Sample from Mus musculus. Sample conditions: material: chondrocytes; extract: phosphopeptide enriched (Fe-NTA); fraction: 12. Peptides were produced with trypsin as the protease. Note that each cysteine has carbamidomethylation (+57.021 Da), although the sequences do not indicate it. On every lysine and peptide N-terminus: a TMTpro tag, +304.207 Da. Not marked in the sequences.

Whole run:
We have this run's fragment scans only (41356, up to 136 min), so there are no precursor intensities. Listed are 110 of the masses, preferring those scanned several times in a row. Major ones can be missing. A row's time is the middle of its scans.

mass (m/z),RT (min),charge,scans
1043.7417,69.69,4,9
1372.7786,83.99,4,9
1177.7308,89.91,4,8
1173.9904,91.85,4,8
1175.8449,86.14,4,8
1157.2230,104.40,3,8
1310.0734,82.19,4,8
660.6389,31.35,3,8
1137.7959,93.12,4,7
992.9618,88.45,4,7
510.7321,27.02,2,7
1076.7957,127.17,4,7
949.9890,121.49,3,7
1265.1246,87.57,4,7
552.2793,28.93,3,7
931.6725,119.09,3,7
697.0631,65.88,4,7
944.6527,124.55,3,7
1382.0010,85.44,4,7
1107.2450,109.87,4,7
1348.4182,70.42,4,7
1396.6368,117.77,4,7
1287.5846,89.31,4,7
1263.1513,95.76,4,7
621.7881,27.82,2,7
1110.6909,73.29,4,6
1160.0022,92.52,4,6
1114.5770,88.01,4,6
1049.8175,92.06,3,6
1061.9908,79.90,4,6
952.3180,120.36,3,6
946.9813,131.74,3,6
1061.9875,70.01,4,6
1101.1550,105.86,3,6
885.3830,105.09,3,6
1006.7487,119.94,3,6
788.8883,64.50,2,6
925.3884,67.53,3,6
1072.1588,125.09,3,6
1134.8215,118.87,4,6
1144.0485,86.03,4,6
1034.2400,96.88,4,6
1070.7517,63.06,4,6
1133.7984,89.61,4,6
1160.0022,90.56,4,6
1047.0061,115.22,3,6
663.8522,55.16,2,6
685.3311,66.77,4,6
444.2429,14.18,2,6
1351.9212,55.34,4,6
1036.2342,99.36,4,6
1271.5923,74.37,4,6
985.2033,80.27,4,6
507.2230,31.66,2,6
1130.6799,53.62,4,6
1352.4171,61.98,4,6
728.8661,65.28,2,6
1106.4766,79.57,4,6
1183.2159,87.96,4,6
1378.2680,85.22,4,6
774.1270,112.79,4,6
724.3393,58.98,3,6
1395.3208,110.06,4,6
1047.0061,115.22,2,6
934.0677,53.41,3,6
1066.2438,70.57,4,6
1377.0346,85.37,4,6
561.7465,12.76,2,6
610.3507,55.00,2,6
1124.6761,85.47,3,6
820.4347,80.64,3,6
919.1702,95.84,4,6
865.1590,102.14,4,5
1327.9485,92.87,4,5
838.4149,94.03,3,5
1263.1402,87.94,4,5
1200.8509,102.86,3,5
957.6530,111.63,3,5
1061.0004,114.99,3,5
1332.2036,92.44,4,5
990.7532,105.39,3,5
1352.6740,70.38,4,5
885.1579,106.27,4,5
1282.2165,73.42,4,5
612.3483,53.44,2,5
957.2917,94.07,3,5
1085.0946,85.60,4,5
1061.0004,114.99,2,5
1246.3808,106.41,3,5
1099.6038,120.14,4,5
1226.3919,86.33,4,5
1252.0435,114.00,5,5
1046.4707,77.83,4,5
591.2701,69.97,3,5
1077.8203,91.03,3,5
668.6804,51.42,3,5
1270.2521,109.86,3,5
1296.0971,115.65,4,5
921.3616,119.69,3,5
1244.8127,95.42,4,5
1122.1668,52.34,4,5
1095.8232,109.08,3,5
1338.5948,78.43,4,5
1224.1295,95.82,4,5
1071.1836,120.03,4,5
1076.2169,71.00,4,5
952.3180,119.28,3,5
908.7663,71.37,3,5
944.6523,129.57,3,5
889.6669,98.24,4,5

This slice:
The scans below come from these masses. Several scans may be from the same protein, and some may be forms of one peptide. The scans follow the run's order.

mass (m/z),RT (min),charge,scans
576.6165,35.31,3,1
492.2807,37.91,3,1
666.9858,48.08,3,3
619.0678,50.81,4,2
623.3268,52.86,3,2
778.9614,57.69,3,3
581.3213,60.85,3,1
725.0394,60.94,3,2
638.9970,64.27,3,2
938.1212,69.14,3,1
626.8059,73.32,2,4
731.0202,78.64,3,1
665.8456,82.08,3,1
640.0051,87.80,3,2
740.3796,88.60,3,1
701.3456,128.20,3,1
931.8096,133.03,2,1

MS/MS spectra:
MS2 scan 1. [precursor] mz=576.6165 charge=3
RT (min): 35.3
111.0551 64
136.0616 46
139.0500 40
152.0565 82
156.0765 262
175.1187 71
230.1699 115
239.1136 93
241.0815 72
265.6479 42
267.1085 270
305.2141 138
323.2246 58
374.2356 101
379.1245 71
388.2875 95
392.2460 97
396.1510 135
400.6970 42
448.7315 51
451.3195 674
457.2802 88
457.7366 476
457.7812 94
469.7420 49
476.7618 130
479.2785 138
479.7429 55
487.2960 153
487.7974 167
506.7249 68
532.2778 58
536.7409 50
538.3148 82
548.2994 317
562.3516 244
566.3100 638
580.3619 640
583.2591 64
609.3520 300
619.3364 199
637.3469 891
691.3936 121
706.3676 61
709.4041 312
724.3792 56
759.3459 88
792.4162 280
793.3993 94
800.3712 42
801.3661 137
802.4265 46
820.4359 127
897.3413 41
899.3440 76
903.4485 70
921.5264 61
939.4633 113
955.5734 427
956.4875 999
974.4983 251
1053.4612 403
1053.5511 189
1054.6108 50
Call: SSSASS[Phospho]QEEK, probable
From: Tuberin (Tsc2, Q61037)
Annotated peaks:
111.0551 64 none
136.0616 46 none
139.0500 40 none
152.0565 82 none
156.0765 262 none
175.1187 71 none
230.1699 115 none
239.1136 93 none
241.0815 72 none
265.6479 42 none
267.1085 270 none
305.2141 138 tag ion
323.2246 58 none
374.2356 101 none
379.1245 71 none
388.2875 95 none
392.2460 97 b1
396.1510 135 none
400.6970 42 none
448.7315 51 none
451.3195 674 y1
457.2802 88 none
457.7366 476 none
457.7812 94 none
469.7420 49 none
476.7618 130 none
479.2785 138 b2
479.7429 55 none
487.2960 153 none
487.7974 167 none
506.7249 68 none
532.2778 58 none
536.7409 50 none
538.3148 82 a3
548.2994 317 b3-H2O
562.3516 244 y2-H2O
566.3100 638 b3
580.3619 640 y2
583.2591 64 none
609.3520 300 a4
619.3364 199 b4-H2O
637.3469 891 b4
691.3936 121 y3-H2O
706.3676 61 b5-H2O
709.4041 312 y3
724.3792 56 b5
759.3459 88 none
792.4162 280 none
793.3993 94 b6-H3PO4
800.3712 42 none
801.3661 137 none
802.4265 46 none
820.4359 127 y4-NH3
897.3413 41 none
899.3440 76 none
903.4485 70 none
921.5264 61 none
939.4633 113 none
955.5734 427 none
956.4875 999 none
974.4983 251 none
1053.4612 403 none
1053.5511 189 none
1054.6108 50 none

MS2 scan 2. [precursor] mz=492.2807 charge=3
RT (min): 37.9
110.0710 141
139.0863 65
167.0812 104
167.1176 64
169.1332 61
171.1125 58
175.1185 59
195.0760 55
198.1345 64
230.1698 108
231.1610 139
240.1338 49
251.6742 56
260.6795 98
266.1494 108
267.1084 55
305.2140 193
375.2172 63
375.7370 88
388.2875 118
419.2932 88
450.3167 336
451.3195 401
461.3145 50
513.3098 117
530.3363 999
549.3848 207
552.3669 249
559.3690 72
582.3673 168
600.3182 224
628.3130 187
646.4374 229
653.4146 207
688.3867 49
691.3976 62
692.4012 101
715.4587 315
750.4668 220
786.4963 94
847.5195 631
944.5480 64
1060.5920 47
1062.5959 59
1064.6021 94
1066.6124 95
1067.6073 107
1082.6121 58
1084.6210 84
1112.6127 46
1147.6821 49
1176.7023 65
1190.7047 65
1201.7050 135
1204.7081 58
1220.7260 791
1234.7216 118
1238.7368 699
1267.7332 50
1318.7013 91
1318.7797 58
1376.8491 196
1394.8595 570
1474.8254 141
Call: RS[Phospho]PPTTK, secure
From: Ubiquitin thioesterase Zranb1 (Zranb1, Q7M760)
Annotated peaks:
110.0710 141 none
139.0863 65 none
167.0812 104 none
167.1176 64 none
169.1332 61 none
171.1125 58 none
175.1185 59 none
195.0760 55 none
198.1345 64 none
230.1698 108 none
231.1610 139 b1++
240.1338 49 none
251.6742 56 none
260.6795 98 none
266.1494 108 none
267.1084 55 none
305.2140 193 tag ion
375.2172 63 none
375.7370 88 y4++
388.2875 118 none
419.2932 88 none
450.3167 336 none
451.3195 401 y1
461.3145 50 b1
513.3098 117 none
530.3363 999 b2-H3PO4
549.3848 207 none
552.3669 249 y2
559.3690 72 none
582.3673 168 none
600.3182 224 a2
628.3130 187 b2
646.4374 229 none
653.4146 207 y3
688.3867 49 none
691.3976 62 none
692.4012 101 none
715.4587 315 none
750.4668 220 y4
786.4963 94 none
847.5195 631 y5
944.5480 64 none
1060.5920 47 none
1062.5959 59 none
1064.6021 94 none
1066.6124 95 none
1067.6073 107 none
1082.6121 58 none
1084.6210 84 none
1112.6127 46 none
1147.6821 49 none
1176.7023 65 none
1190.7047 65 none
1201.7050 135 none
1204.7081 58 none
1220.7260 791 none
1234.7216 118 none
1238.7368 699 none
1267.7332 50 none
1318.7013 91 none
1318.7797 58 none
1376.8491 196 none
1394.8595 570 none
1474.8254 141 precursor

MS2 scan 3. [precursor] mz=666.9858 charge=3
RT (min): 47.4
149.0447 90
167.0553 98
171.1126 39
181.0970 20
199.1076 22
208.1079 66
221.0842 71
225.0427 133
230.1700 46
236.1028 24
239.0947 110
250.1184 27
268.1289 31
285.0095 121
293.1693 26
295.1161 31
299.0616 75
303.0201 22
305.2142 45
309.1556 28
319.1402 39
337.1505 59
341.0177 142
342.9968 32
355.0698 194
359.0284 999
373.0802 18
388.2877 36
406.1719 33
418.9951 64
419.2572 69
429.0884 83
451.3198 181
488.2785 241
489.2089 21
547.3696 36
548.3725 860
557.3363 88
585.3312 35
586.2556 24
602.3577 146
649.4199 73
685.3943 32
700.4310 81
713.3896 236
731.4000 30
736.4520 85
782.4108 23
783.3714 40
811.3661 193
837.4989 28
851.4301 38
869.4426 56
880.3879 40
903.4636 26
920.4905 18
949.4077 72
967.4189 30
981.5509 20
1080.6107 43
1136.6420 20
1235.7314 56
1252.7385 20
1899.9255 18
Call: NS[Phospho]PQSS[Phospho]PTSTPK, favoured; else NS[Phospho]PQS[Phospho]SPTSTPK, outside chance
From: Influenza virus NS1A-binding protein homolog (Ivns1abp, Q920Q8)
Annotated peaks for the leading candidate:
149.0447 90 none
167.0553 98 none
171.1126 39 none
181.0970 20 none
199.1076 22 none
208.1079 66 none
221.0842 71 none
225.0427 133 none
230.1700 46 none
236.1028 24 none
239.0947 110 none
250.1184 27 none
268.1289 31 none
285.0095 121 none
293.1693 26 none
295.1161 31 none
299.0616 75 none
303.0201 22 none
305.2142 45 tag ion
309.1556 28 none
319.1402 39 none
337.1505 59 none
341.0177 142 none
342.9968 32 none
355.0698 194 none
359.0284 999 none
373.0802 18 none
388.2877 36 none
406.1719 33 none
418.9951 64 none
419.2572 69 b1
429.0884 83 none
451.3198 181 y1
488.2785 241 b2-H3PO4
489.2089 21 none
547.3696 36 none
548.3725 860 y2
557.3363 88 none
585.3312 35 b3-H3PO4
586.2556 24 b2
602.3577 146 none
649.4199 73 y3
685.3943 32 none
700.4310 81 none
713.3896 236 b4-H3PO4
731.4000 30 none
736.4520 85 y4
782.4108 23 none
783.3714 40 a4
811.3661 193 b4
837.4989 28 y5
851.4301 38 none
869.4426 56 none
880.3879 40 b5-H2O
903.4636 26 none
920.4905 18 none
949.4077 72 none
967.4189 30 b6-H3PO4
981.5509 20 none
1080.6107 43 none
1136.6420 20 none
1235.7314 56 none
1252.7385 20 none
1899.9255 18 none

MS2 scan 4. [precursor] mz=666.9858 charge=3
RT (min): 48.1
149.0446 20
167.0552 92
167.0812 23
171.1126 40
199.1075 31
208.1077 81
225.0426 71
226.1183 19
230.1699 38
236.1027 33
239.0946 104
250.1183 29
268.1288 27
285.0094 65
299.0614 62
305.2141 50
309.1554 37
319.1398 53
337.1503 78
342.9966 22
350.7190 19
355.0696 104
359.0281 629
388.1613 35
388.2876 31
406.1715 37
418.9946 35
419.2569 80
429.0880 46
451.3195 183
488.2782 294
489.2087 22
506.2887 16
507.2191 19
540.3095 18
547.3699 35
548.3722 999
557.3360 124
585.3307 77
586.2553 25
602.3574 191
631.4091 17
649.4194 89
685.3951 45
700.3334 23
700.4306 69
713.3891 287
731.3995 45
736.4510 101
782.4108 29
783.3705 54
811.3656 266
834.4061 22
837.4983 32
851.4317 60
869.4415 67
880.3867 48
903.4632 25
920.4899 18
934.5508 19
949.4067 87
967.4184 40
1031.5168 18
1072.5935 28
Call: NS[Phospho]PQSS[Phospho]PTSTPK, favoured; else NS[Phospho]PQS[Phospho]SPTSTPK, outside chance
From: Influenza virus NS1A-binding protein homolog (Ivns1abp, Q920Q8)
Annotated peaks for the leading candidate:
149.0446 20 none
167.0552 92 none
167.0812 23 none
171.1126 40 PT-CO internal
199.1075 31 PT internal
208.1077 81 none
225.0426 71 none
226.1183 19 PQ internal
230.1699 38 none
236.1027 33 none
239.0946 104 none
250.1183 29 none
268.1288 27 none
285.0094 65 none
299.0614 62 none
305.2141 50 tag ion
309.1554 37 none
319.1398 53 none
337.1503 78 none
342.9966 22 none
350.7190 19 none
355.0696 104 none
359.0281 629 none
388.1613 35 none
388.2876 31 none
406.1715 37 none
418.9946 35 none
419.2569 80 b1
429.0880 46 none
451.3195 183 y1
488.2782 294 b2-H3PO4
489.2087 22 none
506.2887 16 none
507.2191 19 none
540.3095 18 none
547.3699 35 none
548.3722 999 y2
557.3360 124 none
585.3307 77 b3-H3PO4
586.2553 25 b2
602.3574 191 none
631.4091 17 y3-H2O
649.4194 89 y3
685.3951 45 none
700.3334 23 none
700.4306 69 none
713.3891 287 b4-H3PO4
731.3995 45 none
736.4510 101 y4
782.4108 29 none
783.3705 54 a4
811.3656 266 b4
834.4061 22 none
837.4983 32 y5
851.4317 60 none
869.4415 67 none
880.3867 48 b5-H2O
903.4632 25 none
920.4899 18 none
934.5508 19 y6
949.4067 87 none
967.4184 40 b6-H3PO4
1031.5168 18 none
1072.5935 28 none

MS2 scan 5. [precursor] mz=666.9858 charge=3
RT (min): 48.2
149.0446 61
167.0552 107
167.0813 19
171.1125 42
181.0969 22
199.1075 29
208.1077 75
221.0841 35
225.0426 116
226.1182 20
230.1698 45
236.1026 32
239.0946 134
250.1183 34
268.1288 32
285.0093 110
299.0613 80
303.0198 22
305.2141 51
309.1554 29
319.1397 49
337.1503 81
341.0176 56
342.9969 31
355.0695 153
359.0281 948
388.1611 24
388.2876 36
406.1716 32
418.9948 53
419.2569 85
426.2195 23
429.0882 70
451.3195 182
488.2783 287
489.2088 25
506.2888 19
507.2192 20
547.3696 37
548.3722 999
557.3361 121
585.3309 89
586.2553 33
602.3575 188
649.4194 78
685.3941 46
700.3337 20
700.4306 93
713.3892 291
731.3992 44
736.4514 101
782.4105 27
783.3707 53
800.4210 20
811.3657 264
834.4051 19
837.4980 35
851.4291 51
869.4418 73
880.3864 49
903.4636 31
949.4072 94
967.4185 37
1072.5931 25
Call: NS[Phospho]PQSS[Phospho]PTSTPK, probable
From: Influenza virus NS1A-binding protein homolog (Ivns1abp, Q920Q8)
Annotated peaks:
149.0446 61 none
167.0552 107 none
167.0813 19 none
171.1125 42 PT-CO internal
181.0969 22 PT-H2O internal
199.1075 29 PT internal
208.1077 75 none
221.0841 35 none
225.0426 116 none
226.1182 20 PQ internal
230.1698 45 none
236.1026 32 none
239.0946 134 none
250.1183 34 none
268.1288 32 none
285.0093 110 none
299.0613 80 none
303.0198 22 none
305.2141 51 tag ion
309.1554 29 none
319.1397 49 none
337.1503 81 none
341.0176 56 none
342.9969 31 none
355.0695 153 none
359.0281 948 none
388.1611 24 none
388.2876 36 none
406.1716 32 none
418.9948 53 none
419.2569 85 b1
426.2195 23 none
429.0882 70 none
451.3195 182 y1
488.2783 287 b2-H3PO4
489.2088 25 none
506.2888 19 none
507.2192 20 none
547.3696 37 none
548.3722 999 y2
557.3361 121 none
585.3309 89 b3-H3PO4
586.2553 33 b2
602.3575 188 none
649.4194 78 y3
685.3941 46 none
700.3337 20 none
700.4306 93 none
713.3892 291 b4-H3PO4
731.3992 44 none
736.4514 101 y4
782.4105 27 none
783.3707 53 a4
800.4210 20 b5-H3PO4
811.3657 264 b4
834.4051 19 none
837.4980 35 y5
851.4291 51 none
869.4418 73 none
880.3864 49 b5-H2O
903.4636 31 none
949.4072 94 none
967.4185 37 b6-H3PO4
1072.5931 25 none

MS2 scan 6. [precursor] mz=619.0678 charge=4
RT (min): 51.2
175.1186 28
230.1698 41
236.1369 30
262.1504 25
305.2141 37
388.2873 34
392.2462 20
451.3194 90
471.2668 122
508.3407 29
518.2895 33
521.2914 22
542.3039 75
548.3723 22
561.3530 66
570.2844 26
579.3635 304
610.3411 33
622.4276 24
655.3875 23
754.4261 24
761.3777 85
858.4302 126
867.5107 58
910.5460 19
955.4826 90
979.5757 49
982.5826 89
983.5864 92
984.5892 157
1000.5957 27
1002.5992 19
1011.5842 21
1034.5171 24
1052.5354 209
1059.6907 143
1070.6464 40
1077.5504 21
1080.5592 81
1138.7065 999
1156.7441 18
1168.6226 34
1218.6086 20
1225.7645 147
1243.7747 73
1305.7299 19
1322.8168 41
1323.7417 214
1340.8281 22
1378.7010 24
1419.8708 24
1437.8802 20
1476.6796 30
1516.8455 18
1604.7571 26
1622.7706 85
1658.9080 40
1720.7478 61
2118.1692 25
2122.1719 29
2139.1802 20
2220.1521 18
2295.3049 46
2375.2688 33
Call: RKPS[Phospho]PS[Phospho]PPPPTATESR, secure
From: SWI/SNF complex subunit SMARCC1 (Smarcc1, P97496)
Annotated peaks:
175.1186 28 y1
230.1698 41 none
236.1369 30 none
262.1504 25 y2
305.2141 37 tag ion
388.2873 34 none
392.2462 20 none
451.3194 90 none
471.2668 122 none
508.3407 29 none
518.2895 33 none
521.2914 22 none
542.3039 75 none
548.3723 22 none
561.3530 66 none
570.2844 26 none
579.3635 304 none
610.3411 33 none
622.4276 24 none
655.3875 23 none
754.4261 24 none
761.3777 85 y7
858.4302 126 y8
867.5107 58 none
910.5460 19 none
955.4826 90 y9
979.5757 49 none
982.5826 89 none
983.5864 92 none
984.5892 157 none
1000.5957 27 none
1002.5992 19 none
1011.5842 21 none
1034.5171 24 y10-H2O
1052.5354 209 y10
1059.6907 143 b4-H3PO4
1070.6464 40 none
1077.5504 21 none
1080.5592 81 none
1138.7065 999 none
1156.7441 18 b5-H3PO4
1168.6226 34 none
1218.6086 20 y12-H3PO4
1225.7645 147 none
1243.7747 73 none
1305.7299 19 none
1322.8168 41 none
1323.7417 214 b6-H3PO4
1340.8281 22 none
1378.7010 24 none
1419.8708 24 none
1437.8802 20 none
1476.6796 30 none
1516.8455 18 none
1604.7571 26 none
1622.7706 85 none
1658.9080 40 none
1720.7478 61 none
2118.1692 25 none
2122.1719 29 none
2139.1802 20 none
2220.1521 18 none
2295.3049 46 none
2375.2688 33 none

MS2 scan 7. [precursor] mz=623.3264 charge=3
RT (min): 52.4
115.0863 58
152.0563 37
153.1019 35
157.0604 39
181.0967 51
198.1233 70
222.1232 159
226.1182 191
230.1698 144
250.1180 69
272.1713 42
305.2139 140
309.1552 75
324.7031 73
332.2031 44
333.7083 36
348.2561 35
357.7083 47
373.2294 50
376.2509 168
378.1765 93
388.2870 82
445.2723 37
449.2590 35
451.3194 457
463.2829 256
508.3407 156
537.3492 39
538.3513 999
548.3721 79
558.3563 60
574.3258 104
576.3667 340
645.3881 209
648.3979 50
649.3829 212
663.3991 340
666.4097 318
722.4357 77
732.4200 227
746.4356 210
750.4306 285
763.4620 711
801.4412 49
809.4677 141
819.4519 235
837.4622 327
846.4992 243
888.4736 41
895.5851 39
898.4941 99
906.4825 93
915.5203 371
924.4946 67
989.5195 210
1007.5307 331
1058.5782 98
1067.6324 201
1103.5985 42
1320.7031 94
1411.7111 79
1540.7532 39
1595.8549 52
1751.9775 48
Call: ASLSSSST[Phospho]PQSK, probable
From: Disabled homolog 2 (Dab2, P98078)
Annotated peaks:
115.0863 58 none
152.0563 37 none
153.1019 35 none
157.0604 39 none
181.0967 51 none
198.1233 70 PQ-CO internal
222.1232 159 none
226.1182 191 PQ internal
230.1698 144 none
250.1180 69 none
272.1713 42 none
305.2139 140 tag ion
309.1552 75 none
324.7031 73 y3-H2O++
332.2031 44 none
333.7083 36 y3++
348.2561 35 a1
357.7083 47 none
373.2294 50 y4-H2O++
376.2509 168 b1
378.1765 93 none
388.2870 82 none
445.2723 37 b2-H2O
449.2590 35 none
451.3194 457 y1
463.2829 256 b2
508.3407 156 none
537.3492 39 none
538.3513 999 y2
548.3721 79 a3
558.3563 60 b3-H2O
574.3258 104 none
576.3667 340 b3
645.3881 209 b4-H2O
648.3979 50 y3-H2O
649.3829 212 y3-NH3
663.3991 340 b4
666.4097 318 y3
722.4357 77 a5
732.4200 227 b5-H2O
746.4356 210 y4-NH3
750.4306 285 b5
763.4620 711 y4
801.4412 49 none
809.4677 141 a6
819.4519 235 b6-H2O
837.4622 327 b6
846.4992 243 y5-H3PO4
888.4736 41 none
895.5851 39 none
898.4941 99 none
906.4825 93 b7-H2O
915.5203 371 none
924.4946 67 b7
989.5195 210 none
1007.5307 331 b8-H3PO4
1058.5782 98 none
1067.6324 201 none
1103.5985 42 none
1320.7031 94 none
1411.7111 79 none
1540.7532 39 none
1595.8549 52 none
1751.9775 48 none

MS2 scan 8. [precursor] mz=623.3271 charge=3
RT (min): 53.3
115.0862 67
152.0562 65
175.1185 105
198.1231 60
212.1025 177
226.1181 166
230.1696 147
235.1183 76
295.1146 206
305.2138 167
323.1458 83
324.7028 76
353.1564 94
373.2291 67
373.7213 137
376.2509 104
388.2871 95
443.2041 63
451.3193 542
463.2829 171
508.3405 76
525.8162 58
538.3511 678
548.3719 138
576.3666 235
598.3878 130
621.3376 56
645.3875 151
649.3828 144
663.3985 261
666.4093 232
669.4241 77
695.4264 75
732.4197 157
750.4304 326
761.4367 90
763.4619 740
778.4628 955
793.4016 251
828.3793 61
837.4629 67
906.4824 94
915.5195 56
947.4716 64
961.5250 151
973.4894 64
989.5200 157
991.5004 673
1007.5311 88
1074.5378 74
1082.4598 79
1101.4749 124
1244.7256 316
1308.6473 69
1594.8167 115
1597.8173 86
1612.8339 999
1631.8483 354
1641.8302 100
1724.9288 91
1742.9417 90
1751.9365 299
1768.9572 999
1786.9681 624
Same precursor as scan 7. A modification may sit on another residue here, which would move the fragments between the two sites. Recurring here: that scan's b3, b4, b5, b6, y1, y2, y3 and y4.
Call: ASLSSSS[Phospho]TPQSK, uncertain; else ASLSSSST[Phospho]PQSK, uncertain
From: Disabled homolog 2 (Dab2, P98078)
Annotated peaks for the leading candidate:
115.0862 67 none
152.0562 65 none
175.1185 105 none
198.1231 60 none
212.1025 177 none
226.1181 166 none
230.1696 147 none
235.1183 76 none
295.1146 206 none
305.2138 167 tag ion
323.1458 83 none
324.7028 76 y3-H2O++
353.1564 94 none
373.2291 67 y4-H2O++
373.7213 137 y4-NH3++
376.2509 104 b1
388.2871 95 none
443.2041 63 none
451.3193 542 y1
463.2829 171 b2
508.3405 76 none
525.8162 58 none
538.3511 678 y2
548.3719 138 a3
576.3666 235 b3
598.3878 130 none
621.3376 56 none
645.3875 151 b4-H2O
649.3828 144 y3-NH3
663.3985 261 b4
666.4093 232 y3
669.4241 77 none
695.4264 75 none
732.4197 157 b5-H2O
750.4304 326 b5
761.4367 90 none
763.4619 740 y4
778.4628 955 none
793.4016 251 none
828.3793 61 none
837.4629 67 b6
906.4824 94 b7-H3PO4
915.5195 56 none
947.4716 64 none
961.5250 151 none
973.4894 64 none
989.5200 157 none
991.5004 673 none
1007.5311 88 b8-H3PO4
1074.5378 74 none
1082.4598 79 none
1101.4749 124 none
1244.7256 316 none
1308.6473 69 none
1594.8167 115 none
1597.8173 86 none
1612.8339 999 none
1631.8483 354 none
1641.8302 100 none
1724.9288 91 none
1742.9417 90 none
1751.9365 299 none
1768.9572 999 none
1786.9681 624 none

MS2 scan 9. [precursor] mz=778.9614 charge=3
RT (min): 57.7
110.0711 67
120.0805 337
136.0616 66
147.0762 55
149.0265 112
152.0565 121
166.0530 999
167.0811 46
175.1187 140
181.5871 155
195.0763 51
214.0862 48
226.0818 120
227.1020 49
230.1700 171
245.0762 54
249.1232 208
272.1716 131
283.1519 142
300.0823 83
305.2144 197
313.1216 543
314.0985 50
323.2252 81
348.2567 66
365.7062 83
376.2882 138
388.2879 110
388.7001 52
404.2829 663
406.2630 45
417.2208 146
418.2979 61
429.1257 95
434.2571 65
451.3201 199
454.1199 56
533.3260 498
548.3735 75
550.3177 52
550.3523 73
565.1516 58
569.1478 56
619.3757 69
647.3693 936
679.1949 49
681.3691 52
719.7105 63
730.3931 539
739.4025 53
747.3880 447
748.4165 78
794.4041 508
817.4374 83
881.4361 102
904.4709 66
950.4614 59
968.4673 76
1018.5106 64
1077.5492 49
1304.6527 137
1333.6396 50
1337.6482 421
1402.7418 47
Call: VENM[Oxidation]SSNQDGNDS[Phospho]DEFM[Oxidation], probable
From: Coiled-coil domain-containing protein 25 (Ccdc25, Q78PG9)
Annotated peaks:
110.0711 67 none
120.0805 337 F immonium
136.0616 66 none
147.0762 55 none
149.0265 112 none
152.0565 121 none
166.0530 999 y1
167.0811 46 none
175.1187 140 none
181.5871 155 none
195.0763 51 none
214.0862 48 none
226.0818 120 none
227.1020 49 none
230.1700 171 none
245.0762 54 DE internal
249.1232 208 y2-CH4SO
272.1716 131 none
283.1519 142 none
300.0823 83 none
305.2144 197 tag ion
313.1216 543 y2
314.0985 50 none
323.2252 81 none
348.2567 66 none
365.7062 83 none
376.2882 138 a1
388.2879 110 none
388.7001 52 none
404.2829 663 b1
406.2630 45 none
417.2208 146 none
418.2979 61 none
429.1257 95 none
434.2571 65 none
451.3201 199 none
454.1199 56 none
533.3260 498 b2
548.3735 75 none
550.3177 52 none
550.3523 73 none
565.1516 58 none
569.1478 56 none
619.3757 69 a3
647.3693 936 b3
679.1949 49 none
681.3691 52 none
719.7105 63 none
730.3931 539 none
739.4025 53 none
747.3880 447 none
748.4165 78 none
794.4041 508 b4
817.4374 83 b5-CH4SO
881.4361 102 b5
904.4709 66 b6-CH4SO
950.4614 59 b6-H2O
968.4673 76 b6
1018.5106 64 b7-CH4SO
1077.5492 49 none
1304.6527 137 none
1333.6396 50 none
1337.6482 421 none
1402.7418 47 none

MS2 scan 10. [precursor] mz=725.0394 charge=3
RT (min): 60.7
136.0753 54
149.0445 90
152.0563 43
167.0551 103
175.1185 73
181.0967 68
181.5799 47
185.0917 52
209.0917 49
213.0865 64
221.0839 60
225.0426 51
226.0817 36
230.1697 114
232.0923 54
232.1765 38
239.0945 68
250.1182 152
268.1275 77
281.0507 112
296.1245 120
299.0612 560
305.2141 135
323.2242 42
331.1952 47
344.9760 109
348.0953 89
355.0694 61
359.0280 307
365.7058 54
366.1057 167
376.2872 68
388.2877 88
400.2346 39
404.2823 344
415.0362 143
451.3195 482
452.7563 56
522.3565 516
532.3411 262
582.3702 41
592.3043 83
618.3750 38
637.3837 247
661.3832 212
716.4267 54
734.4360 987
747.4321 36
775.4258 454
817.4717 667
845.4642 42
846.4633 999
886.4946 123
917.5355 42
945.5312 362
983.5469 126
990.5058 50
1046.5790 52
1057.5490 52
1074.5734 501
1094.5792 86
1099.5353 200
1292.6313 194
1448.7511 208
Call: VQENAVEPST[Phospho]PDAK, probable
From: DNA replication factor Cdt1 (Cdt1, Q8R4E9)
Annotated peaks:
136.0753 54 none
149.0445 90 none
152.0563 43 none
167.0551 103 none
175.1185 73 none
181.0967 68 none
181.5799 47 none
185.0917 52 PS internal
209.0917 49 none
213.0865 64 PD internal
221.0839 60 none
225.0426 51 none
226.0817 36 none
230.1697 114 none
232.0923 54 none
232.1765 38 none
239.0945 68 none
250.1182 152 none
268.1275 77 none
281.0507 112 none
296.1245 120 none
299.0612 560 none
305.2141 135 tag ion
323.2242 42 none
331.1952 47 none
344.9760 109 none
348.0953 89 PST[Phospho]-H2O internal
355.0694 61 none
359.0280 307 none
365.7058 54 none
366.1057 167 PST[Phospho] internal
376.2872 68 a1
388.2877 88 none
400.2346 39 none
404.2823 344 b1
415.0362 143 none
451.3195 482 y1
452.7563 56 y6-H3PO4++
522.3565 516 y2
532.3411 262 b2
582.3702 41 none
592.3043 83 none
618.3750 38 none
637.3837 247 y3
661.3832 212 b3
716.4267 54 y4-H2O
734.4360 987 y4
747.4321 36 a4
775.4258 454 b4
817.4717 667 y5-H3PO4
845.4642 42 none
846.4633 999 b5
886.4946 123 none
917.5355 42 a6
945.5312 362 b6
983.5469 126 none
990.5058 50 none
1046.5790 52 a7
1057.5490 52 b7-NH3
1074.5734 501 b7
1094.5792 86 none
1099.5353 200 y7
1292.6313 194 none
1448.7511 208 none

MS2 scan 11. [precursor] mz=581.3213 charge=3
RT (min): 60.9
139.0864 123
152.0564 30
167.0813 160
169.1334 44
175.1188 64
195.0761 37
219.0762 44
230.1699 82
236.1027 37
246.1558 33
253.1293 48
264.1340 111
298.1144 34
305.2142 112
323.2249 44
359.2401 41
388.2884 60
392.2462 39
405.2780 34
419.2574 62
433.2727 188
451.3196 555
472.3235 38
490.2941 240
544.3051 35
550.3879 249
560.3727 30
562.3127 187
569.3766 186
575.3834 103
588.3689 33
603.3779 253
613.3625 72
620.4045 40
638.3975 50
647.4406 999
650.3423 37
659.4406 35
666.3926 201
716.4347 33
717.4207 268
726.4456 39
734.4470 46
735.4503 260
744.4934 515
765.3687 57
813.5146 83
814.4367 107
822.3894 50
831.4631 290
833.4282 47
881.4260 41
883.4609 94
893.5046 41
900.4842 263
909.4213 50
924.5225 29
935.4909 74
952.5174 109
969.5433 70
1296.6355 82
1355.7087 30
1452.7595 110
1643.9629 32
Call: QGLNNS[Phospho]PPVK, secure
From: Tuberin (Tsc2, Q61037)
Annotated peaks:
139.0864 123 none
152.0564 30 none
167.0813 160 none
169.1334 44 none
175.1188 64 none
195.0761 37 none
219.0762 44 none
230.1699 82 none
236.1027 37 none
246.1558 33 none
253.1293 48 none
264.1340 111 none
298.1144 34 none
305.2142 112 tag ion
323.2249 44 none
359.2401 41 none
388.2884 60 none
392.2462 39 none
405.2780 34 a1
419.2574 62 none
433.2727 188 b1
451.3196 555 y1
472.3235 38 none
490.2941 240 b2
544.3051 35 none
550.3879 249 y2
560.3727 30 none
562.3127 187 none
569.3766 186 none
575.3834 103 a3
588.3689 33 none
603.3779 253 b3
613.3625 72 none
620.4045 40 none
638.3975 50 none
647.4406 999 y3
650.3423 37 none
659.4406 35 none
666.3926 201 none
716.4347 33 none
717.4207 268 b4
726.4456 39 none
734.4470 46 none
735.4503 260 none
744.4934 515 y4
765.3687 57 none
813.5146 83 y5-H3PO4
814.4367 107 b5-NH3
822.3894 50 none
831.4631 290 b5
833.4282 47 none
881.4260 41 none
883.4609 94 none
893.5046 41 none
900.4842 263 b6-H3PO4
909.4213 50 none
924.5225 29 none
935.4909 74 none
952.5174 109 none
969.5433 70 none
1296.6355 82 none
1355.7087 30 none
1452.7595 110 none
1643.9629 32 none

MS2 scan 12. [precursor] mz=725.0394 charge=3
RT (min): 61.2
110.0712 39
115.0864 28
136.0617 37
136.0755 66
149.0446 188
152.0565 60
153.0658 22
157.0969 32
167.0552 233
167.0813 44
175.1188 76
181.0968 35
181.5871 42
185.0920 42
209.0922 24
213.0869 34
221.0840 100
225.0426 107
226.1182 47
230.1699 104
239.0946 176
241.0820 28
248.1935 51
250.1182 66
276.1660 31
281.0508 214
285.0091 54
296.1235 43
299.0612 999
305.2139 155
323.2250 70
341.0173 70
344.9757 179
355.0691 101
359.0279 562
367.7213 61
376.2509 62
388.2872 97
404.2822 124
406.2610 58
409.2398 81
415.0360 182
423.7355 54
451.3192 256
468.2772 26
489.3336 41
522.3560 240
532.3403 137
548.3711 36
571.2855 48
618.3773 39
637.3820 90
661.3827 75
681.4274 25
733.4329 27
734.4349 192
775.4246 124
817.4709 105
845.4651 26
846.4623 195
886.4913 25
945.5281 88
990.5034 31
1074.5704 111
Same precursor as scan 10 and at about the same time. Recurring here: that scan's b4, b5, b6, b7, y1, y2, y3 and y4.
Call: VQENAVEPST[Phospho]PDAK, probable
From: DNA replication factor Cdt1 (Cdt1, Q8R4E9)
Annotated peaks:
110.0712 39 none
115.0864 28 none
136.0617 37 none
136.0755 66 none
149.0446 188 none
152.0565 60 none
153.0658 22 none
157.0969 32 none
167.0552 233 none
167.0813 44 none
175.1188 76 none
181.0968 35 none
181.5871 42 none
185.0920 42 none
209.0922 24 none
213.0869 34 none
221.0840 100 none
225.0426 107 none
226.1182 47 none
230.1699 104 none
239.0946 176 none
241.0820 28 none
248.1935 51 none
250.1182 66 none
276.1660 31 none
281.0508 214 none
285.0091 54 none
296.1235 43 none
299.0612 999 none
305.2139 155 tag ion
323.2250 70 none
341.0173 70 none
344.9757 179 none
355.0691 101 none
359.0279 562 none
367.7213 61 y4++
376.2509 62 none
388.2872 97 none
404.2822 124 b1
406.2610 58 none
409.2398 81 y5-H3PO4++
415.0360 182 none
423.7355 54 none
451.3192 256 y1
468.2772 26 none
489.3336 41 none
522.3560 240 y2
532.3403 137 b2
548.3711 36 none
571.2855 48 none
618.3773 39 none
637.3820 90 y3
661.3827 75 b3
681.4274 25 none
733.4329 27 none
734.4349 192 y4
775.4246 124 b4
817.4709 105 y5-H3PO4
845.4651 26 none
846.4623 195 b5
886.4913 25 none
945.5281 88 b6
990.5034 31 none
1074.5704 111 b7

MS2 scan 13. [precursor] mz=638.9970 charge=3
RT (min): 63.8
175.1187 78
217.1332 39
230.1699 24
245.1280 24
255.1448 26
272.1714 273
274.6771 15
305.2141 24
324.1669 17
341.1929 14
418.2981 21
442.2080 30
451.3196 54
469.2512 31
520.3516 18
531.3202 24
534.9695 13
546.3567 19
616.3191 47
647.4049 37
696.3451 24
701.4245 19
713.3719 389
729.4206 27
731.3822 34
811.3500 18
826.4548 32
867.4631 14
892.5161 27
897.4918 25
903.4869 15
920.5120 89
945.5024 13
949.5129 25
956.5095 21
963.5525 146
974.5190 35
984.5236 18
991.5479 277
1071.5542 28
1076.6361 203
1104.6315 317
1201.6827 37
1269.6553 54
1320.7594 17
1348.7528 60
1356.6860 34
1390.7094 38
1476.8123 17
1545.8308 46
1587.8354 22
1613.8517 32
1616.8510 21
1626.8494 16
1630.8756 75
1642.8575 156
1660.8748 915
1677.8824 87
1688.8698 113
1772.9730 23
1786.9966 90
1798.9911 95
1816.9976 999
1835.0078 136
Call: RSPTSSAIPFQS[Phospho]PR, secure
From: Microtubule-associated tumor suppressor 1 homolog (Mtus1, Q5HZI1)
Annotated peaks:
175.1187 78 y1
217.1332 39 none
230.1699 24 none
245.1280 24 none
255.1448 26 y2-NH3
272.1714 273 y2
274.6771 15 b2++
305.2141 24 tag ion
324.1669 17 none
341.1929 14 y3-H3PO4
418.2981 21 none
442.2080 30 none
451.3196 54 none
469.2512 31 y4-H3PO4
520.3516 18 a2
531.3202 24 b2-NH3
534.9695 13 none
546.3567 19 none
616.3191 47 y5-H3PO4
647.4049 37 none
696.3451 24 none
701.4245 19 none
713.3719 389 y6-H3PO4
729.4206 27 b4-NH3
731.3822 34 none
811.3500 18 y6
826.4548 32 y7-H3PO4
867.4631 14 none
892.5161 27 a6
897.4918 25 y8-H3PO4
903.4869 15 b6-NH3
920.5120 89 b6
945.5024 13 none
949.5129 25 none
956.5095 21 none
963.5525 146 a7
974.5190 35 b7-NH3
984.5236 18 y9-H3PO4
991.5479 277 b7
1071.5542 28 y10-H3PO4
1076.6361 203 a8
1104.6315 317 b8
1201.6827 37 b9
1269.6553 54 y12-H3PO4
1320.7594 17 a10
1348.7528 60 b10
1356.6860 34 y13-H3PO4
1390.7094 38 none
1476.8123 17 b11
1545.8308 46 b12-H3PO4
1587.8354 22 none
1613.8517 32 none
1616.8510 21 none
1626.8494 16 none
1630.8756 75 none
1642.8575 156 none
1660.8748 915 none
1677.8824 87 none
1688.8698 113 none
1772.9730 23 none
1786.9966 90 none
1798.9911 95 none
1816.9976 999 none
1835.0078 136 none

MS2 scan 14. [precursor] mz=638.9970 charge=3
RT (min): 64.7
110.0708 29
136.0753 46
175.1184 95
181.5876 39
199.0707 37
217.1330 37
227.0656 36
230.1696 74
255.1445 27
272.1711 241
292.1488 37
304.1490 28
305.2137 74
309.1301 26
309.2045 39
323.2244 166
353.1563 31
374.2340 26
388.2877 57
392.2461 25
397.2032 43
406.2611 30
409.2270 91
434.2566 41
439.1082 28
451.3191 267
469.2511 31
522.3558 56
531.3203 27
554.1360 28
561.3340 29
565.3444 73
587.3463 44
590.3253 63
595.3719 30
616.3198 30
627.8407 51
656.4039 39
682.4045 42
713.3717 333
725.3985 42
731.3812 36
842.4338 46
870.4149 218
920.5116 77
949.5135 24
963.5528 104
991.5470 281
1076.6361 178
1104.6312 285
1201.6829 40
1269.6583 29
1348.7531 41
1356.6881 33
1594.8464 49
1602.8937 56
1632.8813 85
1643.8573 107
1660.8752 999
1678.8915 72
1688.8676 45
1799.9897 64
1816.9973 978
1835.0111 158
Same precursor as scan 13. The peaks in common include scan 13's b6, b7, b8, b9, b10, y1 and y2.
Call: RSPTSSAIPFQS[Phospho]PR, secure
From: Microtubule-associated tumor suppressor 1 homolog (Mtus1, Q5HZI1)
Annotated peaks:
110.0708 29 none
136.0753 46 none
175.1184 95 y1
181.5876 39 none
199.0707 37 none
217.1330 37 none
227.0656 36 none
230.1696 74 none
255.1445 27 y2-NH3
272.1711 241 y2
292.1488 37 none
304.1490 28 none
305.2137 74 tag ion
309.1301 26 none
309.2045 39 none
323.2244 166 none
353.1563 31 none
374.2340 26 none
388.2877 57 none
392.2461 25 none
397.2032 43 none
406.2611 30 none
409.2270 91 none
434.2566 41 none
439.1082 28 none
451.3191 267 none
469.2511 31 y4-H3PO4
522.3558 56 none
531.3203 27 b2-NH3
554.1360 28 none
561.3340 29 none
565.3444 73 none
587.3463 44 none
590.3253 63 none
595.3719 30 none
616.3198 30 y5-H3PO4
627.8407 51 none
656.4039 39 none
682.4045 42 none
713.3717 333 y6-H3PO4
725.3985 42 none
731.3812 36 none
842.4338 46 none
870.4149 218 none
920.5116 77 b6
949.5135 24 none
963.5528 104 a7
991.5470 281 b7
1076.6361 178 a8
1104.6312 285 b8
1201.6829 40 b9
1269.6583 29 y12-H3PO4
1348.7531 41 b10
1356.6881 33 y13-H3PO4
1594.8464 49 none
1602.8937 56 none
1632.8813 85 none
1643.8573 107 none
1660.8752 999 none
1678.8915 72 none
1688.8676 45 none
1799.9897 64 none
1816.9973 978 none
1835.0111 158 none

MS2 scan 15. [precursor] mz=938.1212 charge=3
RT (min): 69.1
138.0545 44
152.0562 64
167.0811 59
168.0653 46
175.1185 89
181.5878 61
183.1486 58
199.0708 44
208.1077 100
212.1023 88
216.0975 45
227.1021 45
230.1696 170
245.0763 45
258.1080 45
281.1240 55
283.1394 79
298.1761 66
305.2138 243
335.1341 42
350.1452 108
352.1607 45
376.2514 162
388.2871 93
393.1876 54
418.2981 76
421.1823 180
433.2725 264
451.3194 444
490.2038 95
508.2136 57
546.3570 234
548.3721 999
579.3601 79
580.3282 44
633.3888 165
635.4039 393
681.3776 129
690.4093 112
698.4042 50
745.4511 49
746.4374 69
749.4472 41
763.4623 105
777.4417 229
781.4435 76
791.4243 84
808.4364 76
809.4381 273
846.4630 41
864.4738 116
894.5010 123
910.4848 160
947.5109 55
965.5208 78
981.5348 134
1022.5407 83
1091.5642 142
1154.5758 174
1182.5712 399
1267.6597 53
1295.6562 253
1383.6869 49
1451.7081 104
Call: QISGSSTGCLSS[Phospho]PNASMQSPK, probable; else QISGSSTGCLS[Phospho]SPNASMQSPK, outside chance
From: Influenza virus NS1A-binding protein homolog (Ivns1abp, Q920Q8)
Annotated peaks for the leading candidate:
138.0545 44 none
152.0562 64 none
167.0811 59 none
168.0653 46 none
175.1185 89 none
181.5878 61 none
183.1486 58 none
199.0708 44 none
208.1077 100 none
212.1023 88 PN internal
216.0975 45 QS internal
227.1021 45 none
230.1696 170 none
245.0763 45 none
258.1080 45 none
281.1240 55 none
283.1394 79 PNA internal
298.1761 66 none
305.2138 243 tag ion
335.1341 42 none
350.1452 108 none
352.1607 45 none
376.2514 162 none
388.2871 93 none
393.1876 54 none
418.2981 76 none
421.1823 180 none
433.2725 264 b1
451.3194 444 y1
490.2038 95 none
508.2136 57 none
546.3570 234 b2
548.3721 999 y2
579.3601 79 none
580.3282 44 none
633.3888 165 b3
635.4039 393 y3
681.3776 129 none
690.4093 112 b4
698.4042 50 none
745.4511 49 y4-H2O
746.4374 69 y4-NH3
749.4472 41 a5
763.4623 105 y4
777.4417 229 b5
781.4435 76 none
791.4243 84 none
808.4364 76 none
809.4381 273 none
846.4630 41 b6-H2O
864.4738 116 b6
894.5010 123 y5
910.4848 160 none
947.5109 55 b7-H2O
965.5208 78 b7
981.5348 134 y6
1022.5407 83 b8
1091.5642 142 none
1154.5758 174 a9
1182.5712 399 b9
1267.6597 53 a10
1295.6562 253 b10
1383.6869 49 none
1451.7081 104 b12-H3PO4

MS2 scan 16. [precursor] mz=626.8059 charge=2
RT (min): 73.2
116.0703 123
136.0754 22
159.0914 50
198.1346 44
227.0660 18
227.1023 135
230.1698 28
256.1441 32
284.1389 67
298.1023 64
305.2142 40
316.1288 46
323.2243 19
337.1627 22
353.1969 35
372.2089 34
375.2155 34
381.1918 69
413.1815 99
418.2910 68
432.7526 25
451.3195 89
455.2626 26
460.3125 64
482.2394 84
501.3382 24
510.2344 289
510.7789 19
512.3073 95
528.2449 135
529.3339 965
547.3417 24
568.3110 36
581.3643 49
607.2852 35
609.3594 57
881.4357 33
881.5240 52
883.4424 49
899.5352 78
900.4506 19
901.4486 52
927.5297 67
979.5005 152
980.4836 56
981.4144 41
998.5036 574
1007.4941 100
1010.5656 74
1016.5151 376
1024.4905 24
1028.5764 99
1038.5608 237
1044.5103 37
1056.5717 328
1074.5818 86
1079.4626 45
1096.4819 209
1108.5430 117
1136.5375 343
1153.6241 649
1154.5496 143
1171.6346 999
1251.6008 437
Call: RS[Phospho]PPWEP, probable
From: Set1/Ash2 histone methyltransferase complex subunit ASH2 (Ash2l, Q91X20)
Annotated peaks:
116.0703 123 y1
136.0754 22 none
159.0914 50 W immonium
198.1346 44 none
227.0660 18 none
227.1023 135 y2-H2O
230.1698 28 none
256.1441 32 none
284.1389 67 none
298.1023 64 none
305.2142 40 tag ion
316.1288 46 none
323.2243 19 none
337.1627 22 none
353.1969 35 none
372.2089 34 none
375.2155 34 none
381.1918 69 none
413.1815 99 y3-H2O
418.2910 68 none
432.7526 25 none
451.3195 89 none
455.2626 26 none
460.3125 64 none
482.2394 84 none
501.3382 24 none
510.2344 289 y4-H2O
510.7789 19 none
512.3073 95 none
528.2449 135 y4
529.3339 965 none
547.3417 24 none
568.3110 36 none
581.3643 49 none
607.2852 35 y5-H2O
609.3594 57 none
881.4357 33 none
881.5240 52 none
883.4424 49 none
899.5352 78 none
900.4506 19 none
901.4486 52 none
927.5297 67 none
979.5005 152 none
980.4836 56 none
981.4144 41 none
998.5036 574 none
1007.4941 100 none
1010.5656 74 none
1016.5151 376 none
1024.4905 24 none
1028.5764 99 none
1038.5608 237 none
1044.5103 37 none
1056.5717 328 none
1074.5818 86 none
1079.4626 45 none
1096.4819 209 none
1108.5430 117 none
1136.5375 343 none
1153.6241 649 none
1154.5496 143 none
1171.6346 999 none
1251.6008 437 none

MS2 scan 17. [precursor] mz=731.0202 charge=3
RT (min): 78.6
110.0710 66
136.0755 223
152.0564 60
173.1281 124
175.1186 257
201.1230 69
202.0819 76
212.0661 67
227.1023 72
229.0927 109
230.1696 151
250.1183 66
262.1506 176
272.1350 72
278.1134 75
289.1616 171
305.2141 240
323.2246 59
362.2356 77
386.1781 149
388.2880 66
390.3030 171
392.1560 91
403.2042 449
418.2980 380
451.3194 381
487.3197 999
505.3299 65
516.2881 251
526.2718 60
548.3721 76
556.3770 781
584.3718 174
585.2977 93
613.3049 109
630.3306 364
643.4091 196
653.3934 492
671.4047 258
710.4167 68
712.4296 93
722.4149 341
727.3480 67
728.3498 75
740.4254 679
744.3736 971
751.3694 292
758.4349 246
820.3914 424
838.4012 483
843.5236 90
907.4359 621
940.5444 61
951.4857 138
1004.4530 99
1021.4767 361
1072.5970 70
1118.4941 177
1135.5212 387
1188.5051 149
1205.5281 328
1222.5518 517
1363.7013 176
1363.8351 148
Call: IS[Phospho]PSSLSNNYNNINNR, probable
From: Ubiquitin carboxyl-terminal hydrolase 15 (Usp15, Q8R5H1)
Annotated peaks:
110.0710 66 none
136.0755 223 Y immonium
152.0564 60 none
173.1281 124 SL-CO internal
175.1186 257 y1
201.1230 69 SL internal
202.0819 76 SN internal
212.0661 67 none
227.1023 72 none
229.0927 109 NN internal
230.1696 151 none
250.1183 66 NY-CO internal
262.1506 176 none
272.1350 72 y2-NH3
278.1134 75 NY internal
289.1616 171 y2
305.2141 240 tag ion
323.2246 59 none
362.2356 77 none
386.1781 149 y3-NH3
388.2880 66 none
390.3030 171 a1
392.1560 91 NNY internal
403.2042 449 y3
418.2980 380 b1
451.3194 381 none
487.3197 999 b2-H3PO4
505.3299 65 none
516.2881 251 y4
526.2718 60 none
548.3721 76 none
556.3770 781 none
584.3718 174 b3-H3PO4
585.2977 93 b2
613.3049 109 y5-NH3
630.3306 364 y5
643.4091 196 none
653.3934 492 none
671.4047 258 b4-H3PO4
710.4167 68 none
712.4296 93 none
722.4149 341 none
727.3480 67 y6-NH3
728.3498 75 none
740.4254 679 none
744.3736 971 y6
751.3694 292 b4-H2O
758.4349 246 b5-H3PO4
820.3914 424 none
838.4012 483 b5-H2O
843.5236 90 none
907.4359 621 y7
940.5444 61 none
951.4857 138 b6-H2O
1004.4530 99 y8-NH3
1021.4767 361 y8
1072.5970 70 b8-H3PO4
1118.4941 177 y9-NH3
1135.5212 387 y9
1188.5051 149 none
1205.5281 328 y10-NH3
1222.5518 517 y10
1363.7013 176 none
1363.8351 148 none

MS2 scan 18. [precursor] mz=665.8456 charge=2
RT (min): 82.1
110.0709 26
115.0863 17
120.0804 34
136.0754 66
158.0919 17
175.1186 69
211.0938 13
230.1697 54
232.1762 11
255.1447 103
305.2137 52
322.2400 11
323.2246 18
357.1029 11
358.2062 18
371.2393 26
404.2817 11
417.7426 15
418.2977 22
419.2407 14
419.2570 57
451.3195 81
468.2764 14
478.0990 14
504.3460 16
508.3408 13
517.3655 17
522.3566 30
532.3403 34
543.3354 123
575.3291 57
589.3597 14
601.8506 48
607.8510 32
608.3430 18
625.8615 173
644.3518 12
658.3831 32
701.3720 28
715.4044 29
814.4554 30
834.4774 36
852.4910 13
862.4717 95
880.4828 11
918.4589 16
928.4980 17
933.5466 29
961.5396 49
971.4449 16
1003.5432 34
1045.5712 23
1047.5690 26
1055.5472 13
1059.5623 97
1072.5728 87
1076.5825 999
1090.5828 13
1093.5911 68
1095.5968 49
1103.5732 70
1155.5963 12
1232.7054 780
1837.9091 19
Call: NIGS[Phospho]GFVPR, secure
From: Mitogen-activated protein kinase kinase kinase 8 (Map3k8, Q07174)
Annotated peaks:
110.0709 26 none
115.0863 17 none
120.0804 34 F immonium
136.0754 66 none
158.0919 17 y1-NH3
175.1186 69 y1
211.0938 13 none
230.1697 54 none
232.1762 11 none
255.1447 103 y2-NH3
305.2137 52 tag ion
322.2400 11 none
323.2246 18 none
357.1029 11 none
358.2062 18 none
371.2393 26 y3
404.2817 11 none
417.7426 15 none
418.2977 22 none
419.2407 14 none
419.2570 57 b1
451.3195 81 none
468.2764 14 none
478.0990 14 none
504.3460 16 a2
508.3408 13 none
517.3655 17 none
522.3566 30 none
532.3403 34 b2
543.3354 123 none
575.3291 57 y5
589.3597 14 b3
601.8506 48 none
607.8510 32 none
608.3430 18 none
625.8615 173 none
644.3518 12 y6-H3PO4
658.3831 32 b4-H3PO4
701.3720 28 y7-H3PO4
715.4044 29 b5-H3PO4
814.4554 30 y8-H3PO4
834.4774 36 none
852.4910 13 none
862.4717 95 b6-H3PO4
880.4828 11 none
918.4589 16 none
928.4980 17 none
933.5466 29 none
961.5396 49 b7-H3PO4
971.4449 16 none
1003.5432 34 none
1045.5712 23 none
1047.5690 26 none
1055.5472 13 none
1059.5623 97 none
1072.5728 87 none
1076.5825 999 none
1090.5828 13 none
1093.5911 68 none
1095.5968 49 none
1103.5732 70 none
1155.5963 12 none
1232.7054 780 none
1837.9091 19 none

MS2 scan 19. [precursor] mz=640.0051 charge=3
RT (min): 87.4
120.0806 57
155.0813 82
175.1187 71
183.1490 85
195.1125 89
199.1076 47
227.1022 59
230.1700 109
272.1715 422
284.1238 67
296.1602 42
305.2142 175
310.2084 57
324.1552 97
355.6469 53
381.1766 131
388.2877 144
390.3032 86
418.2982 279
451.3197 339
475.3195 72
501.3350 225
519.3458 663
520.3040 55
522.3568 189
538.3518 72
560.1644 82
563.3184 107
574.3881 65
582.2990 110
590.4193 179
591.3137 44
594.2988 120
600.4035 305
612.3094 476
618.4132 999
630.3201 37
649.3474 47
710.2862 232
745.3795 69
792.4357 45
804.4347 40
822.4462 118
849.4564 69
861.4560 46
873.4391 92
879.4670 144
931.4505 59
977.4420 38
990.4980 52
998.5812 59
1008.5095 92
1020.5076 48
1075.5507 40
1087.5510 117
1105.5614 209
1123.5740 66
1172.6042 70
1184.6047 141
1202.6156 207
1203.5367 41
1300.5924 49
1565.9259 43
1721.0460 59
Call: ITVPPEGPLPSSS[Phospho]PR, probable; else ITVPPEGPLPSS[Phospho]SPR, outside chance
From: Tuberin (Tsc2, Q61037)
Annotated peaks for the leading candidate:
120.0806 57 none
155.0813 82 GP internal
175.1187 71 y1
183.1490 85 none
195.1125 89 PP internal
199.1076 47 PE-CO internal
227.1022 59 PE internal
230.1700 109 none
272.1715 422 y2
284.1238 67 PEG internal
296.1602 42 none
305.2142 175 tag ion
310.2084 57 none
324.1552 97 PPE internal
355.6469 53 y6++
381.1766 131 PPEG internal
388.2877 144 none
390.3032 86 a1
418.2982 279 b1
451.3197 339 none
475.3195 72 none
501.3350 225 b2-H2O
519.3458 663 b2
520.3040 55 none
522.3568 189 none
538.3518 72 none
560.1644 82 none
563.3184 107 none
574.3881 65 none
582.2990 110 none
590.4193 179 a3
591.3137 44 PPEGPL internal
594.2988 120 none
600.4035 305 b3-H2O
612.3094 476 y6-H3PO4
618.4132 999 b3
630.3201 37 none
649.3474 47 none
710.2862 232 y6
745.3795 69 none
792.4357 45 none
804.4347 40 none
822.4462 118 y8-H3PO4
849.4564 69 none
861.4560 46 none
873.4391 92 none
879.4670 144 y9-H3PO4
931.4505 59 none
977.4420 38 y9
990.4980 52 none
998.5812 59 b7
1008.5095 92 y10-H3PO4
1020.5076 48 none
1075.5507 40 none
1087.5510 117 none
1105.5614 209 y11-H3PO4
1123.5740 66 none
1172.6042 70 none
1184.6047 141 none
1202.6156 207 y12-H3PO4
1203.5367 41 y11
1300.5924 49 y12
1565.9259 43 none
1721.0460 59 none

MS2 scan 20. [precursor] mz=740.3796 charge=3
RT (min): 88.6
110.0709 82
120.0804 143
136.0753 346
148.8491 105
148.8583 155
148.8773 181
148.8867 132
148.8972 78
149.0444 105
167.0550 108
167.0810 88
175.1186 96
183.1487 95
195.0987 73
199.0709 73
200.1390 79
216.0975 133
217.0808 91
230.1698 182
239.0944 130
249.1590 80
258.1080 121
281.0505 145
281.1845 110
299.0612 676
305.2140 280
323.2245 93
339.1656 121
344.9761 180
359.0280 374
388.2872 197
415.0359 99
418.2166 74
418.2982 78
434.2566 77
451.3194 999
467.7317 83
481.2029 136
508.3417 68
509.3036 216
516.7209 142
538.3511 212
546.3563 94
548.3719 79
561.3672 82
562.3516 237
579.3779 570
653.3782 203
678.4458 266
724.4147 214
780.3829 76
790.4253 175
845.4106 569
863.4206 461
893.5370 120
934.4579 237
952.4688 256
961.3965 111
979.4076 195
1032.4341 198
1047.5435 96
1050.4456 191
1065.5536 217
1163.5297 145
Call: GFSS[Phospho]DTALYSQVQK, uncertain; else GFS[Phospho]SDTALYSQVQK, uncertain
From: Docking protein 1 (Dok1, P97465)
Annotated peaks for the leading candidate:
110.0709 82 none
120.0804 143 F immonium
136.0753 346 Y immonium
148.8491 105 none
148.8583 155 none
148.8773 181 none
148.8867 132 none
148.8972 78 none
149.0444 105 none
167.0550 108 none
167.0810 88 none
175.1186 96 none
183.1487 95 none
195.0987 73 none
199.0709 73 none
200.1390 79 none
216.0975 133 none
217.0808 91 none
230.1698 182 none
239.0944 130 none
249.1590 80 none
258.1080 121 none
281.0505 145 none
281.1845 110 none
299.0612 676 none
305.2140 280 tag ion
323.2245 93 none
339.1656 121 none
344.9761 180 none
359.0280 374 none
388.2872 197 none
415.0359 99 none
418.2166 74 none
418.2982 78 none
434.2566 77 none
451.3194 999 y1
467.7317 83 none
481.2029 136 none
508.3417 68 none
509.3036 216 b2
516.7209 142 none
538.3511 212 none
546.3563 94 none
548.3719 79 none
561.3672 82 y2-H2O
562.3516 237 y2-NH3
579.3779 570 y2
653.3782 203 none
678.4458 266 y3
724.4147 214 none
780.3829 76 b5-H3PO4
790.4253 175 none
845.4106 569 none
863.4206 461 none
893.5370 120 y5
934.4579 237 none
952.4688 256 b7-H3PO4
961.3965 111 b6-H2O
979.4076 195 b6
1032.4341 198 b7-H2O
1047.5435 96 none
1050.4456 191 b7
1065.5536 217 b8-H3PO4
1163.5297 145 b8

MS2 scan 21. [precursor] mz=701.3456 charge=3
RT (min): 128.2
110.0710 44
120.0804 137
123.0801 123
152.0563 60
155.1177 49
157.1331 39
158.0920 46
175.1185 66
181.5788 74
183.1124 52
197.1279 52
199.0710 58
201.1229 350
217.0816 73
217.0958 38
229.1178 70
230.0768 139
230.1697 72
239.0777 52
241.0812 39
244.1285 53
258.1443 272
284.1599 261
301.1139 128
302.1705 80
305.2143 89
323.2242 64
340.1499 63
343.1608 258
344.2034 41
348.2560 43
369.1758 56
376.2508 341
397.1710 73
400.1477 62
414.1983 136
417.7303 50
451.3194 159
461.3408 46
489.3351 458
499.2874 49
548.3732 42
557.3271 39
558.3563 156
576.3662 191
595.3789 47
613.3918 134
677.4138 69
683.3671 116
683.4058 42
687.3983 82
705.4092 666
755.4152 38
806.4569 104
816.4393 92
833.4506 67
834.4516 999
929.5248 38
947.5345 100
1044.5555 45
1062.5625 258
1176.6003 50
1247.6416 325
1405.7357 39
Call: AISEELDNALNDITS[Phospho]L, probable; else AISEELDNALNDIT[Phospho]SL, outside chance
From: Tropomyosin beta chain (Tpm2, P58774)
Annotated peaks for the leading candidate:
110.0710 44 none
120.0804 137 none
123.0801 123 none
152.0563 60 none
155.1177 49 none
157.1331 39 none
158.0920 46 none
175.1185 66 none
181.5788 74 none
183.1124 52 none
197.1279 52 none
199.0710 58 SE-H2O internal
201.1229 350 y2-H3PO4
217.0816 73 SE internal
217.0958 38 none
229.1178 70 LD internal
230.0768 139 DN internal
230.1697 72 none
239.0777 52 none
241.0812 39 none
244.1285 53 none
258.1443 272 none
284.1599 261 none
301.1139 128 DNA internal
302.1705 80 y3-H3PO4
305.2143 89 tag ion
323.2242 64 none
340.1499 63 none
343.1608 258 LDN internal
344.2034 41 none
348.2560 43 a1
369.1758 56 none
376.2508 341 b1
397.1710 73 none
400.1477 62 y3
414.1983 136 LDNA internal
417.7303 50 none
451.3194 159 none
461.3408 46 a2
489.3351 458 b2
499.2874 49 none
548.3732 42 a3
557.3271 39 none
558.3563 156 b3-H2O
576.3662 191 b3
595.3789 47 none
613.3918 134 none
677.4138 69 a4
683.3671 116 none
683.4058 42 none
687.3983 82 b4-H2O
705.4092 666 b4
755.4152 38 none
806.4569 104 a5
816.4393 92 b5-H2O
833.4506 67 none
834.4516 999 b5
929.5248 38 b6-H2O
947.5345 100 b6
1044.5555 45 b7-H2O
1062.5625 258 b7
1176.6003 50 b8
1247.6416 325 b9
1405.7357 39 none

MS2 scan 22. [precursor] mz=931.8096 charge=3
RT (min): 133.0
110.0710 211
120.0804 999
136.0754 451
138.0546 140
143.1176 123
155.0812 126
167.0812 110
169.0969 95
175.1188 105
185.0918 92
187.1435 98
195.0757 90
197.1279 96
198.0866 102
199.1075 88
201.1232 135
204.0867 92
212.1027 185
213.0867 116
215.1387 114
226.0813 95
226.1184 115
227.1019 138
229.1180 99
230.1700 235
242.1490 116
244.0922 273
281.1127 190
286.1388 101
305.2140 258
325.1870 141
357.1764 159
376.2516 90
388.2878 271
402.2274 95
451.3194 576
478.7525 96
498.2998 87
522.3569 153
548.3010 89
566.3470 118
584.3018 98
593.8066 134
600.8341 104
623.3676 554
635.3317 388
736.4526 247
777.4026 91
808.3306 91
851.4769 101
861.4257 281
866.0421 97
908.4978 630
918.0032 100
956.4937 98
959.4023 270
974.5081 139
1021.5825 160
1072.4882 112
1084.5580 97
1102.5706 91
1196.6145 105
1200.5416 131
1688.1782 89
Call: S[Phospho]SSSPELQTLQ[Deamidated]DILGDLGDK with an M+1 precursor, outside chance; else SSSS[Phospho]PELQTLQDILGDLGDK with an M+2 precursor, outside chance; else SSS[Phospho]SPELQTLQDILGDLGDK with an M+2 precursor, outside chance; else SS[Phospho]SSPELQTLQDILGDLGDK with an M+2 precursor, outside chance
From: Tuberin (Tsc2, Q61037)
Annotated peaks for the leading candidate:
110.0710 211 none
120.0804 999 none
136.0754 451 none
138.0546 140 none
143.1176 123 none
155.0812 126 none
167.0812 110 none
169.0969 95 none
175.1188 105 none
185.0918 92 none
187.1435 98 none
195.0757 90 none
197.1279 96 none
198.0866 102 none
199.1075 88 none
201.1232 135 none
204.0867 92 none
212.1027 185 none
213.0867 116 none
215.1387 114 none
226.0813 95 none
226.1184 115 none
227.1019 138 none
229.1180 99 none
230.1700 235 none
242.1490 116 none
244.0922 273 none
281.1127 190 none
286.1388 101 LGD internal
305.2140 258 tag ion
325.1870 141 none
357.1764 159 none
376.2516 90 none
388.2878 271 none
402.2274 95 none
451.3194 576 y1
478.7525 96 none
498.2998 87 none
522.3569 153 none
548.3010 89 b3-H3PO4
566.3470 118 y2
584.3018 98 none
593.8066 134 none
600.8341 104 none
623.3676 554 y3
635.3317 388 b4-H3PO4
736.4526 247 y4
777.4026 91 none
808.3306 91 none
851.4769 101 y5
861.4257 281 b6-H3PO4
866.0421 97 none
908.4978 630 y6
918.0032 100 none
956.4937 98 none
959.4023 270 b6
974.5081 139 b7-H3PO4
1021.5825 160 y7
1072.4882 112 b7
1084.5580 97 none
1102.5706 91 b8-H3PO4
1196.6145 105 none
1200.5416 131 b8
1688.1782 89 none

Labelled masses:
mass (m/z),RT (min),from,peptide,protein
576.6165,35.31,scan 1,SSSASS[Phospho]QEEK,Tsc2
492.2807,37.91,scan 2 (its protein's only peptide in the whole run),RS[Phospho]PPTTK,Zranb1 (rests on one peptide)
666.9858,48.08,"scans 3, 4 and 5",NS[Phospho]PQSS[Phospho]PTSTPK,Ivns1abp
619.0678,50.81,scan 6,RKPS[Phospho]PS[Phospho]PPPPTATESR,Smarcc1
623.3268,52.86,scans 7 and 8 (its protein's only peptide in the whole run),ASLSSSST[Phospho]PQSK,Dab2 (rests on one peptide)
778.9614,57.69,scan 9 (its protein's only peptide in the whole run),VENM[Oxidation]SSNQDGNDS[Phospho]DEFM[Oxidation],Ccdc25 (rests on one peptide)
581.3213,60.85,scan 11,QGLNNS[Phospho]PPVK,Tsc2
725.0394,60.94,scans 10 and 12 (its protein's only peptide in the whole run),VQENAVEPST[Phospho]PDAK,Cdt1 (rests on one peptide)
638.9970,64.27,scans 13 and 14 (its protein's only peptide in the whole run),RSPTSSAIPFQS[Phospho]PR,Mtus1 (rests on one peptide)
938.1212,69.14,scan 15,QISGSSTGCLSS[Phospho]PNASMQSPK (site uncertain),Ivns1abp
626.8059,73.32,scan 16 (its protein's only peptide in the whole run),RS[Phospho]PPWEP,Ash2l (rests on one peptide)
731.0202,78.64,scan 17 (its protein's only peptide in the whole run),IS[Phospho]PSSLSNNYNNINNR,Usp15 (rests on one peptide)
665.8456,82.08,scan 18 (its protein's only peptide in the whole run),NIGS[Phospho]GFVPR,Map3k8 (rests on one peptide)
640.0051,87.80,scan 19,ITVPPEGPLPSSS[Phospho]PR (site uncertain),Tsc2
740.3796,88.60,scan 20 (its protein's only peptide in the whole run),GFSS[Phospho]DTALYSQVQK (site uncertain),Dok1 (rests on one peptide)
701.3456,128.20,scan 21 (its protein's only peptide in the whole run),AISEELDNALNDITS[Phospho]L (site uncertain),Tpm2 (rests on one peptide)
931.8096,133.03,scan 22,S[Phospho]SSSPELQTLQ[Deamidated]DILGDLGDK with an M+1 precursor (modification uncertain),Tsc2

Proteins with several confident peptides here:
- Scans 1, 11, 19 and 22: 4 peptides of Tuberin (Tsc2, Q61037). These scans cover residues 955-964, 1338-1347, 1386-1405 and 1440-1454 of its 1814 residues.
- Scans 3, 4, 5 and 15: 2 peptides of Influenza virus NS1A-binding protein homolog (Ivns1abp, Q920Q8). These scans cover residues 266-286 and 321-332 of its 642 residues.